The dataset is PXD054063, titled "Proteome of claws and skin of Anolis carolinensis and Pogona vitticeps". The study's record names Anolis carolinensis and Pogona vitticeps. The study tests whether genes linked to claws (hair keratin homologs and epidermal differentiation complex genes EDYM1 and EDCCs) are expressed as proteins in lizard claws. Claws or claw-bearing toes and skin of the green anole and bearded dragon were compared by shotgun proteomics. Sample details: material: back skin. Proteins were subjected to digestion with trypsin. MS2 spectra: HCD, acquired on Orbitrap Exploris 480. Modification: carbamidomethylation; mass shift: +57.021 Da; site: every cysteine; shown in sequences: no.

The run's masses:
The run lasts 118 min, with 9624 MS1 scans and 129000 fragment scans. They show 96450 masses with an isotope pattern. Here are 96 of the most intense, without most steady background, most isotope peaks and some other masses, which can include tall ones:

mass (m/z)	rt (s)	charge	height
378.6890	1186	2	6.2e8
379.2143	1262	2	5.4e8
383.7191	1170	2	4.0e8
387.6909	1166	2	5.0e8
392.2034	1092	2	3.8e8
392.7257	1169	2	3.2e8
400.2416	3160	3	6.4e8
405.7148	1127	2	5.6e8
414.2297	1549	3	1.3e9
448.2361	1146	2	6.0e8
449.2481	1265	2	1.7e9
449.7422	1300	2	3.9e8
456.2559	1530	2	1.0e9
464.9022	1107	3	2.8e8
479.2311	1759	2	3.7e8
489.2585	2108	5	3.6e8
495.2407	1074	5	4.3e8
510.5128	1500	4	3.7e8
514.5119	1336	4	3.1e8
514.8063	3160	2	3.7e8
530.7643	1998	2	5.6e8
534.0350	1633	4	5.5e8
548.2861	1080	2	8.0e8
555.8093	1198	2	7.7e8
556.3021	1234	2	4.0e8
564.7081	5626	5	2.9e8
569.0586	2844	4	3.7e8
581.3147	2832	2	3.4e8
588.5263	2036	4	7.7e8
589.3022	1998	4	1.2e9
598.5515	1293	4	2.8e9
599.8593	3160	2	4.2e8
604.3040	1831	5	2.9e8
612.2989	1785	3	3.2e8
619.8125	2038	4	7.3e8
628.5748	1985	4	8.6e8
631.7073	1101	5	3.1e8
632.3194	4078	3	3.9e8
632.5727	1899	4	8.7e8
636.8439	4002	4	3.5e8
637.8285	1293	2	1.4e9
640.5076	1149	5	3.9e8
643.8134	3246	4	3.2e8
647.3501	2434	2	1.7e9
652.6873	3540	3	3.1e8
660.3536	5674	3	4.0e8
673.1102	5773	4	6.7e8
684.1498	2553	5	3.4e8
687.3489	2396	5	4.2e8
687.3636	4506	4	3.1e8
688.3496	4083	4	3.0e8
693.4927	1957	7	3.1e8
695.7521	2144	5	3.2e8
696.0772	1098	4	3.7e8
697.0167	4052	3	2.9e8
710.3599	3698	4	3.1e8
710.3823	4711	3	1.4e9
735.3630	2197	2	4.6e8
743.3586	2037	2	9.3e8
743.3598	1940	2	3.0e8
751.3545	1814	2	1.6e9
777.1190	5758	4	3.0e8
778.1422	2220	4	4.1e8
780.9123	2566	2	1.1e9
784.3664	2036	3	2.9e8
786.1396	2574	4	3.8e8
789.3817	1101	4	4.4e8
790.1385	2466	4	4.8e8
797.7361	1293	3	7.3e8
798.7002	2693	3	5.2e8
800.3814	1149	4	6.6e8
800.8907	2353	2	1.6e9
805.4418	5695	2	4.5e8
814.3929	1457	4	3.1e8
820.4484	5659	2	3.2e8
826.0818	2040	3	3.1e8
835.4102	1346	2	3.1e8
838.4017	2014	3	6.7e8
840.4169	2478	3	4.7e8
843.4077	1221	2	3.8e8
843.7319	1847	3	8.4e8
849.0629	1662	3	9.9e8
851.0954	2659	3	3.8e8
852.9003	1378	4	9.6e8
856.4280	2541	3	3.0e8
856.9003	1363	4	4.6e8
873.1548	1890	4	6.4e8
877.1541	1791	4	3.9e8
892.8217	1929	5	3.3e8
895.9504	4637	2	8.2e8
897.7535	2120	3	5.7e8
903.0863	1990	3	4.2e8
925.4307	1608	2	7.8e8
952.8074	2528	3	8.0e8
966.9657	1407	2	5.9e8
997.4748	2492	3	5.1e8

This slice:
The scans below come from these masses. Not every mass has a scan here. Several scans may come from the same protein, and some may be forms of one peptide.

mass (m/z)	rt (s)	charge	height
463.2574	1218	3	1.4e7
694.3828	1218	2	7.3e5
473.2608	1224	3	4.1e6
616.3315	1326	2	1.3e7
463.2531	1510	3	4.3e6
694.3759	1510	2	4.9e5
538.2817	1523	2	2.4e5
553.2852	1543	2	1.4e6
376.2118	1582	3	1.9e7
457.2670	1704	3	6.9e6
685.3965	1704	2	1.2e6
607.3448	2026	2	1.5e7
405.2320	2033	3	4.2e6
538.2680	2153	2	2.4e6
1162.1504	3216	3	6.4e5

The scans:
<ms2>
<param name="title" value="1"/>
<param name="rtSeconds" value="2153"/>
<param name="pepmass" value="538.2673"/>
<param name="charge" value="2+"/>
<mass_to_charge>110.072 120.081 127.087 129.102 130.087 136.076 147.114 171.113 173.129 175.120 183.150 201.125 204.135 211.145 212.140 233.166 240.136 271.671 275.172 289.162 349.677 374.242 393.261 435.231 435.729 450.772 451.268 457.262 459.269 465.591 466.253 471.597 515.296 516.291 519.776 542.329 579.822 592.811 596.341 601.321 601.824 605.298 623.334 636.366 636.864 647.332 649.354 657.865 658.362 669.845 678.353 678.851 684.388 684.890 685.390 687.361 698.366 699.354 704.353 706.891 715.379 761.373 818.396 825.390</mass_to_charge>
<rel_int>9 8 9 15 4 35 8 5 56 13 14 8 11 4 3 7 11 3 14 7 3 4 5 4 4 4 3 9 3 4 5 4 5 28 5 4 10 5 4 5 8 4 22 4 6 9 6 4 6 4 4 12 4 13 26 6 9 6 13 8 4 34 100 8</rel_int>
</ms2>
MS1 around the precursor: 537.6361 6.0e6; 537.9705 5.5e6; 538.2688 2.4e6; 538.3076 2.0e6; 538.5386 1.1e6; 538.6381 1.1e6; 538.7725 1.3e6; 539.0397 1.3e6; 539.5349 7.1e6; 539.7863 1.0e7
Labelled peaks: y10 at 818.396; y9 at 761.373; y6 at 516.291; y8 at 704.353; y1 at 175.120; b3-18 at 240.136; y7 at 647.332; y3 at 289.162; y5 at 459.269
Interpretation: GSIGGGMGGIGGR
Match probability: 90%
From: Filaggrin-2 (FLG2, A0ABM5F4W1)

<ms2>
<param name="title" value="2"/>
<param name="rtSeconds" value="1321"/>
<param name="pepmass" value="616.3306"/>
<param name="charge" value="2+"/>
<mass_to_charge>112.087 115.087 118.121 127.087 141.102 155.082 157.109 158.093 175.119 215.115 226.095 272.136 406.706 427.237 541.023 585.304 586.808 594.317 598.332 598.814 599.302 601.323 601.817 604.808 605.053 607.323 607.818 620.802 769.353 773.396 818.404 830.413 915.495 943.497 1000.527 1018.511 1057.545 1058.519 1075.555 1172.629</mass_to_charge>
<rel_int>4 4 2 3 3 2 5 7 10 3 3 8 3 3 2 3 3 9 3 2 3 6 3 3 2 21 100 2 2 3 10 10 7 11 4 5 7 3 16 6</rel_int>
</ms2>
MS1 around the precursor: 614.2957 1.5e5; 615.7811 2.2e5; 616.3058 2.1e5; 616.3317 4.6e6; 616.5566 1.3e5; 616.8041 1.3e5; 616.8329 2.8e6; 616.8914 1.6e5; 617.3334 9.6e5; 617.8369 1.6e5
Labelled peaks: precursor-17(2+) at 607.818; precursor-18(2+) at 607.323; y13 at 1075.555; b11 at 943.497; b10 at 830.413; y1 at 175.119; y10 at 818.404; y3-17 at 272.136; y1-17 at 158.093; b13 at 1057.545; y1-18 at 157.109; y12 at 1018.511; b12 at 1000.527; immonium R-17 at 112.087; b9 at 773.396; y13-17 at 1058.519; b7 at 585.304; y2-17 at 215.115; b10-18(2+) at 406.706
Interpretation: RGSIGGGTSGIGGR
Match probability: 99%
From: Filaggrin-2 (FLG2, A0ABM5F4W1)

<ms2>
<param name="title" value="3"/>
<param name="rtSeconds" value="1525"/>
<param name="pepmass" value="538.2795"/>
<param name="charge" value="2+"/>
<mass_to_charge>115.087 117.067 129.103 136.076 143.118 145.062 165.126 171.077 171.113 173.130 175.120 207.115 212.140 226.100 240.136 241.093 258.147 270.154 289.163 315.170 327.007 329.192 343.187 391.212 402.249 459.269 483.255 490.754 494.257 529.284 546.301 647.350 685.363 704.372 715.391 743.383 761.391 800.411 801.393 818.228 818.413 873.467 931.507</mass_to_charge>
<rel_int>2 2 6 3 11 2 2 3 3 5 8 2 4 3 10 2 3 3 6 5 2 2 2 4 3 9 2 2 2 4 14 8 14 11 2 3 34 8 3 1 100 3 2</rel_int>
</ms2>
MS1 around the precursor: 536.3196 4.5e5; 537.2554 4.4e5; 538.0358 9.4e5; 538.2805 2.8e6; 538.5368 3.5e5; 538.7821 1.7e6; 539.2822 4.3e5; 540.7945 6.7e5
Labelled peaks: y10 at 818.413; y9 at 761.391; y6 at 546.301; y8 at 704.372; internal-IG-28 at 143.118; b3-18 at 240.136; y5 at 459.269; y7 at 647.350; y1 at 175.120; y10-18 at 800.411; y3 at 289.163; b4 at 315.170; precursor-18(2+) at 529.284; internal-IG at 171.113; y10-17 at 801.393; y4 at 402.249; y9-18 at 743.383; b3 at 258.147; a2 at 117.067; y11 at 931.507; b2 at 145.062
Interpretation: GSIGGGTSGIGGR
Match probability: 99%
From: Filaggrin-2 (FLG2, A0ABM5F4W1)

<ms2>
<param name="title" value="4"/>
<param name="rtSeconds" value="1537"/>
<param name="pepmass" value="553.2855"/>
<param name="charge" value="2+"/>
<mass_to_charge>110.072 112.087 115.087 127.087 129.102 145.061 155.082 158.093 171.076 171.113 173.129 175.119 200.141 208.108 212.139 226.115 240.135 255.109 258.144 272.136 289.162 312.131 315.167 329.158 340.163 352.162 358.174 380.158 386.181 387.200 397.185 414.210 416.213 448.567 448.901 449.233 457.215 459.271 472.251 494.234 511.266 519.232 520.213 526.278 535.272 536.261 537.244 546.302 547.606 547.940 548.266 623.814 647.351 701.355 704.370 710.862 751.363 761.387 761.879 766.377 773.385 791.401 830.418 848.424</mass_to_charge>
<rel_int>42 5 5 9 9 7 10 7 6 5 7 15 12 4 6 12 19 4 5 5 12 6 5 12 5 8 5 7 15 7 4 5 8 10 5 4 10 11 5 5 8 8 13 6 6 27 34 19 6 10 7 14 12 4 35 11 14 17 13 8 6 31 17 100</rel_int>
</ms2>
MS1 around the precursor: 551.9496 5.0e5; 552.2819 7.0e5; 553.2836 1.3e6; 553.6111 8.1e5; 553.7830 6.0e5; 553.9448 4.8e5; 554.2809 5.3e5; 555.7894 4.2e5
Labelled peaks: y10 at 848.424; y8 at 704.370; y9 at 791.401; b3-18 at 240.135; y6 at 546.302; y10-18 at 830.418; y1 at 175.119; y7 at 647.351; y3 at 289.162; y5 at 459.271; b2 at 145.061; y1-17 at 158.093; y9-18(2+) at 387.200; y9-18 at 773.385; y3-17 at 272.136; b3 at 258.144; immonium R-17 at 112.087; y11-18(2+) at 472.251; internal-IG at 171.113; b4 at 315.167
Interpretation: GSIGSGTSGIGGR
Match probability: 99%
From: Filaggrin-2 (FLG2, A0ABM5F4W1)

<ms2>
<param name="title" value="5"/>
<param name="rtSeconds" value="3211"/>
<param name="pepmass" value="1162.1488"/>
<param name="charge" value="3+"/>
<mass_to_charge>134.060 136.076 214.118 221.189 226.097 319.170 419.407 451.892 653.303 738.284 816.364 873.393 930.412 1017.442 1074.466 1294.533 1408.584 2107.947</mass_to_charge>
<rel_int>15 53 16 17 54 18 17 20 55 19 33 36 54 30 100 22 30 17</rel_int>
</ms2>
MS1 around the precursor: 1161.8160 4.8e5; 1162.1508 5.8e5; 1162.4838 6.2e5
Labelled peaks: y12 at 1074.466; y7 at 653.303; y10 at 930.412; immonium Y at 136.076; y9 at 873.393; y8 at 816.364; y16 at 1408.584; y11 at 1017.442; y14 at 1294.533; y3 at 319.170
Interpretation: LSGGGYGGGYSSGGYGGGYGSGGYGGGYGSGGYGGGYGSR with an M+1 precursor
Match probability: 60%
From: Filaggrin-2 (FLG2, A0ABM5F4W1), if the peptide is right

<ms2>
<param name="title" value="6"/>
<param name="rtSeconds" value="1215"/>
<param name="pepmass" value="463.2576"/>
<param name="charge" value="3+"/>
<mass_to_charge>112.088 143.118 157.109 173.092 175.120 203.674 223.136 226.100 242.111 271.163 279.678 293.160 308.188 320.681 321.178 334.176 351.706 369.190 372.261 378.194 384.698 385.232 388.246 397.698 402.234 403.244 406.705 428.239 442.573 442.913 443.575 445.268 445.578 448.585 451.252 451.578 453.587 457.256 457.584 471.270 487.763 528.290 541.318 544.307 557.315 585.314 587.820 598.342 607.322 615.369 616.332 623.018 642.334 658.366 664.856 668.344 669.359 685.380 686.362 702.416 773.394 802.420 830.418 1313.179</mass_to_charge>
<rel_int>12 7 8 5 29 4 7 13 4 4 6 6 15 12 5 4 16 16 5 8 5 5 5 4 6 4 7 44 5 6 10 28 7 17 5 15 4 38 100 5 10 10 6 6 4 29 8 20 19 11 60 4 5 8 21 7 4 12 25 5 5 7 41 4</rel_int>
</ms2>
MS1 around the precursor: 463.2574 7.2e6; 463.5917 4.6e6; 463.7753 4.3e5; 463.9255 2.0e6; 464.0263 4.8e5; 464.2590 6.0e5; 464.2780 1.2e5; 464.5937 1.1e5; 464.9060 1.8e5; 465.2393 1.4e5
Relative to scan 2, this peptide measures about 156.10 Da heavier. Recurring here: that scan's b7, b9, b10 and y1.
Labelled peaks: precursor-17(3+) at 457.584; y14(2+) at 616.332; y4-17 at 428.239; b10 at 830.418; precursor-18(3+) at 457.256; b7 at 585.314; y1 at 175.120; y4 at 445.268; b8 at 686.362; y6-17 at 598.342; b14(2+) at 607.322; y7(2+) at 351.706; y6(2+) at 308.188; immonium R-17 at 112.088; y7-17 at 685.380; y6 at 615.369; b6 at 528.290; y11(2+) at 487.763; y1-18 at 157.109; b9-18(2+) at 378.194; a8 at 658.366; y13(2+) at 587.820; y4(2+) at 223.136; b8-18 at 668.344; a10 at 802.420; b10-18(2+) at 406.705; y12(2+) at 544.307; y5-17 at 541.318; y8(2+) at 402.234; b7(2+) at 293.160; y5(2+) at 279.678; y3 at 388.246; b9 at 773.394; b5 at 471.270; y5-17(2+) at 271.163; a7 at 557.315
Interpretation: RGSIGGGTSGIGGRR
Match probability: 99%
From: Filaggrin-2 (FLG2, A0ABM5F4W1)

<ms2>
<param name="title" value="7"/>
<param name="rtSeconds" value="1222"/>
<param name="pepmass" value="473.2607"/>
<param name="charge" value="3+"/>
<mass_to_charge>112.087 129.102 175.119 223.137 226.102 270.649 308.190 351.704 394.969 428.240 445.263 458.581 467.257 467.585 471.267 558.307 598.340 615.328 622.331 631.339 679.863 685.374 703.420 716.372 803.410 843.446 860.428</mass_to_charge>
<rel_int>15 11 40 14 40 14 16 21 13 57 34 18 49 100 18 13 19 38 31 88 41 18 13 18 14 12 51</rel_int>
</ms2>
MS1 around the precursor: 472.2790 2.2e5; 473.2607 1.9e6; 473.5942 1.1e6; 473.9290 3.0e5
Labelled peaks: precursor-17(3+) at 467.585; y14(2+) at 631.339; y4-17 at 428.240; b10 at 860.428; precursor-18(3+) at 467.257; y1 at 175.119; b7 at 615.328; y4 at 445.263; b14(2+) at 622.331; y7(2+) at 351.704; y6-17 at 598.340; y7-17 at 685.374; b5 at 471.267; b8 at 716.372; y6(2+) at 308.190; immonium R-17 at 112.087; b6-18(2+) at 270.649; y4(2+) at 223.137; b9 at 803.410; b6 at 558.307; y9-17 at 843.446
Interpretation: RGSIGSGTSGIGGRR
Match probability: 99%
From: Filaggrin-2 (FLG2, A0ABM5F4W1)

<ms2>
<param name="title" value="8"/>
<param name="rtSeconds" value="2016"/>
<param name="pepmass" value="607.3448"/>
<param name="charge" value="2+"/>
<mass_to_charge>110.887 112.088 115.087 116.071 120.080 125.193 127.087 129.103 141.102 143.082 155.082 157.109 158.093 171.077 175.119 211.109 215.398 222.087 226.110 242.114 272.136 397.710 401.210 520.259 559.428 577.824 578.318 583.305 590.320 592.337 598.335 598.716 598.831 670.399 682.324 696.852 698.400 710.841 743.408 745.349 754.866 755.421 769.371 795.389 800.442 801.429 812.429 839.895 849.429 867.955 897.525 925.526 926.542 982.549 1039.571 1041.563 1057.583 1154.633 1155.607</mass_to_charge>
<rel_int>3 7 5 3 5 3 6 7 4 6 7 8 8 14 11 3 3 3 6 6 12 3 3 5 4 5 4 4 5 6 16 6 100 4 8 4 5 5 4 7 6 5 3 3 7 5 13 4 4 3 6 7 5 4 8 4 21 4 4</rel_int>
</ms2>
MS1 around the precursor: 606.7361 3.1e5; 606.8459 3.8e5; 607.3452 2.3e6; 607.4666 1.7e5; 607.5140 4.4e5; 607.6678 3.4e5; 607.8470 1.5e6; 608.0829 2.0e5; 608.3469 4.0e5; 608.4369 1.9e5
Labelled peaks: precursor-17(2+) at 598.831; y13 at 1057.583; precursor-18(2+) at 598.335; y3-17 at 272.136; y1 at 175.119; y1-17 at 158.093; y1-18 at 157.109; b13 at 1039.571; b11 at 925.526; immonium R-17 at 112.088; y10 at 800.442; b9 at 755.421; b8 at 698.400; a8 at 670.399; b12 at 982.549
Interpretation: RGSIGGGIGGIGGR
Match probability: 99%
From: Filaggrin-2 (FLG2, A0ABM5F4W1)

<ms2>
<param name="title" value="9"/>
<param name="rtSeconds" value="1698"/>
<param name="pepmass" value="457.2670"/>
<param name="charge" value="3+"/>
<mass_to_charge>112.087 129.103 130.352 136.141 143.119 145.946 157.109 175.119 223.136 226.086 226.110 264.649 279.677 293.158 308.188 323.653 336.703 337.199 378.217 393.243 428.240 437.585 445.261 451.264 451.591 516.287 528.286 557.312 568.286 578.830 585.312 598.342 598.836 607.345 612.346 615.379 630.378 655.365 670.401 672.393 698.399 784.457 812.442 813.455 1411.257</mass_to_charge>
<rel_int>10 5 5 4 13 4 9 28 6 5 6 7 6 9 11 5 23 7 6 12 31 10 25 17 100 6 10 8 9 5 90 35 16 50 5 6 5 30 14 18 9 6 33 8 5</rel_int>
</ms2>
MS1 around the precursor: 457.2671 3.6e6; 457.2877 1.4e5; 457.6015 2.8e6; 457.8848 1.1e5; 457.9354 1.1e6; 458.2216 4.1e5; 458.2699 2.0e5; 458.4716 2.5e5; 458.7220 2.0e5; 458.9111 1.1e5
Labelled peaks: precursor-17(3+) at 451.591; b7 at 585.312; y14(2+) at 607.345; b14(2+) at 598.342; b10 at 812.442; y4-17 at 428.240; y7-17 at 655.365; y1 at 175.119; y4 at 445.261; y7(2+) at 336.703; y7 at 672.393; precursor-18(3+) at 451.264; y14-17(2+) at 598.836; a8 at 670.401; y8(2+) at 393.243; y6(2+) at 308.188; b6 at 528.286; immonium R-17 at 112.087; b7(2+) at 293.158; b8 at 698.399; b7-17 at 568.286; y1-18 at 157.109; b6(2+) at 264.649; y4(2+) at 223.136; y6 at 615.379; y5(2+) at 279.677; b9(2+) at 378.217; y13(2+) at 578.830
Interpretation: RGSIGGGIGGIGGRR
Match probability: 99%
From: Filaggrin-2 (FLG2, A0ABM5F4W1)

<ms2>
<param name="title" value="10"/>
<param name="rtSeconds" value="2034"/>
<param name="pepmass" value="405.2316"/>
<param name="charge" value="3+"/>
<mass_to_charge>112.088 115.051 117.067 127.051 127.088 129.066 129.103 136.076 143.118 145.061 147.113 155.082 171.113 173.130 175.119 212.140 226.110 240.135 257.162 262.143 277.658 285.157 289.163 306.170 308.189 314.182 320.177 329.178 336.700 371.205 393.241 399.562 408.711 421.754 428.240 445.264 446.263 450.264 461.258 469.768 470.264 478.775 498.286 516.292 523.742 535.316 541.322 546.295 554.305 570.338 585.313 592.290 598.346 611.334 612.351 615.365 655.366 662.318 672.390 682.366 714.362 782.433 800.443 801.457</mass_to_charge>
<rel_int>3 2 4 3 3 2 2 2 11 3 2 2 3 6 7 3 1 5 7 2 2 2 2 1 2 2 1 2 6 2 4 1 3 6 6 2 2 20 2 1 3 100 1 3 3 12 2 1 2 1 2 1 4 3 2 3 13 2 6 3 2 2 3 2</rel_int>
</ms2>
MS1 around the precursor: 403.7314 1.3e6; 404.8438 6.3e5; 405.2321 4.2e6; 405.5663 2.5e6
Compared with scan 9, this peptide measures about 156.11 Da lighter. Shared peaks include that scan's y1, y4, y6, y6(2+), y7, y7(2+) and y8(2+).
Labelled peaks: y11(2+) at 478.775; y10(2+) at 450.264; y7-17 at 655.366; y12(2+) at 535.316; internal-IG-28 at 143.118; y1 at 175.119; y9(2+) at 421.754; y7 at 672.390; y7(2+) at 336.700; y4-17 at 428.240; b3-18 at 240.135; a2 at 117.067; y6-17 at 598.346; y8(2+) at 393.241; b2 at 145.061; immonium R-17 at 112.088; y11-17(2+) at 470.264; b2-18 at 127.051; internal-IG at 171.113; y6 at 615.365; internal-IGGG at 285.157; y5-17 at 541.322; y4 at 445.264; y6(2+) at 308.189; internal-GG at 115.051
Interpretation: GSIGGGIGGIGGRR
Match probability: 99%
From: Filaggrin-2 (FLG2, A0ABM5F4W1)

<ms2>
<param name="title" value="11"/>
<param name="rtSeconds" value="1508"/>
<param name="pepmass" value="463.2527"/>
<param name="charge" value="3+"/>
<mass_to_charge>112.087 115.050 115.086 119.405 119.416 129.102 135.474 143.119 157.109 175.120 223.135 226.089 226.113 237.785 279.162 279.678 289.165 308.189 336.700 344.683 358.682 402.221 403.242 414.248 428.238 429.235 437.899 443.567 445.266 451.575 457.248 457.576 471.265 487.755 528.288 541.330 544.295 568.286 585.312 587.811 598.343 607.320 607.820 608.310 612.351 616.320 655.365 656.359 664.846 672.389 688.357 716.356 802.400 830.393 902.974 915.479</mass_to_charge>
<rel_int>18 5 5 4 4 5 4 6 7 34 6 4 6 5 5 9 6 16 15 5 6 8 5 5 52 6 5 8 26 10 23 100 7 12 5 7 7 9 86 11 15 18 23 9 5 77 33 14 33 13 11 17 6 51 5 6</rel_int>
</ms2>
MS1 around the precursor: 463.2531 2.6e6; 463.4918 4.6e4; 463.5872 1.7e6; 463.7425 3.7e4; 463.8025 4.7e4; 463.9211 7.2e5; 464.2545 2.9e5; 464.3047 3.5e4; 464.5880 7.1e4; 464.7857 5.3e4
Labelled peaks: precursor-17(3+) at 457.576; b7 at 585.312; y14(2+) at 616.320; y4-17 at 428.238; b10 at 830.393; y1 at 175.120; y7-17 at 655.365; y4 at 445.266; precursor-18(3+) at 457.248; b14(2+) iso1 at 607.820; immonium R-17 at 112.087; b14(2+) at 607.320; b8 at 716.356; y6(2+) at 308.189; y7(2+) at 336.700; y6-17 at 598.343; y7 at 672.389; y11(2+) at 487.755; y13(2+) at 587.811; a8 at 688.357; y5(2+) at 279.678; b7-17 at 568.286; y8(2+) at 402.221; y1-18 at 157.109; b5 at 471.265; y5-17 at 541.330; y12(2+) at 544.295; a10 at 802.400; b8(2+) at 358.682; y4(2+) at 223.135; internal-GG at 115.050; b6 at 528.288; b4 at 414.248
Interpretation: RGSIGGGMGGIGGRR
Match probability: 99%
From: Filaggrin-2 (FLG2, A0ABM5F4W1)

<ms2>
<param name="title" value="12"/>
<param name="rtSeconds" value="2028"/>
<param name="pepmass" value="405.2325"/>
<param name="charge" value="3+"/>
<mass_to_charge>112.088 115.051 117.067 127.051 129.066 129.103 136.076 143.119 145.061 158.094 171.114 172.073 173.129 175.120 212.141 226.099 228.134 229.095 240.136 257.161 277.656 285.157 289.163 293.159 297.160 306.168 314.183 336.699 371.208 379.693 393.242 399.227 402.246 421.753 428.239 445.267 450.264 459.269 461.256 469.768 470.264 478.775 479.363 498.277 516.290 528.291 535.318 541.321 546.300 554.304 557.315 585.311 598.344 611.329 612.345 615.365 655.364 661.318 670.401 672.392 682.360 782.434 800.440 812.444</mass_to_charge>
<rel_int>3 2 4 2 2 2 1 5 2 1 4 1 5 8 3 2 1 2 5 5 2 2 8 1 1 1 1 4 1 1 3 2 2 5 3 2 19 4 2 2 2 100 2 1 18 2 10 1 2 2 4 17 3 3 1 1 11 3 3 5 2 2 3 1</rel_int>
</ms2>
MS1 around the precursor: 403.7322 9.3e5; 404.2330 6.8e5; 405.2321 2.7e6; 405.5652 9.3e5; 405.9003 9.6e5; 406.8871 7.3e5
The same precursor as scan 10 and at about the same time. Shared peaks include that scan's y6, y7, y7(2+), y8(2+), y9(2+), y10(2+), y11(2+) and y12(2+).
Labelled peaks: y11(2+) at 478.775; y10(2+) at 450.264; y7-17 at 655.364; y12(2+) at 535.318; y1 at 175.120; b3-18 at 240.136; y9(2+) at 421.753; y7 at 672.392; internal-IG-28 at 143.119; y7(2+) at 336.699; a2 at 117.067; internal-IG at 171.114; y6-17 at 598.344; immonium R-17 at 112.088; y4-17 at 428.239; y8(2+) at 393.242; y11-17(2+) at 470.264; b2 at 145.061; internal-IGGG at 285.157; b2-18 at 127.051; precursor-18(3+) at 399.227; internal-GG at 115.051; y4 at 445.267; y5-17 at 541.321; internal-GGG at 172.073; y6 at 615.365; y1-17 at 158.094; internal-IGG at 228.134; b4-18 at 297.160
Interpretation: GSIGGGIGGIGGRR
Match probability: 99%
From: Filaggrin-2 (FLG2, A0ABM5F4W1)

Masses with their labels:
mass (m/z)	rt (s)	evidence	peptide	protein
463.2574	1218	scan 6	RGSIGGGTSGIGGRR	FLG2
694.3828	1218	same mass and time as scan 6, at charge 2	RGSIGGGTSGIGGRR	FLG2
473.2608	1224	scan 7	RGSIGSGTSGIGGRR	FLG2
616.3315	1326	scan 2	RGSIGGGTSGIGGR	FLG2
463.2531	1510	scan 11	RGSIGGGMGGIGGRR	FLG2
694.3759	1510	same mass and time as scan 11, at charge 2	RGSIGGGMGGIGGRR	FLG2
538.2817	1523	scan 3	GSIGGGTSGIGGR	FLG2
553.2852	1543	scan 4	GSIGSGTSGIGGR	FLG2
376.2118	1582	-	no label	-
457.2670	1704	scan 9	RGSIGGGIGGIGGRR	FLG2
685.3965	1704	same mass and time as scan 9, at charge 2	RGSIGGGIGGIGGRR	FLG2
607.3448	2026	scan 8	RGSIGGGIGGIGGR	FLG2
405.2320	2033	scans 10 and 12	GSIGGGIGGIGGRR	FLG2
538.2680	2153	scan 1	GSIGGGMGGIGGR	FLG2
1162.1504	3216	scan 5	LSGGGYGGGYSSGGYGGGYGSGGYGGGYGSGGYGGGYGSR with an M+1 precursor (uncertain)	FLG2, if the peptide is right

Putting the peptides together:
- Scans 1, 2, 3, 4, 6, 7, 8, 9, 10, 11 and 12: 10 peptides of Filaggrin-2 (FLG2, A0ABM5F4W1). These scans cover residues 151-165 and 179-221 of its 457 residues. Scan 5 may belong here too.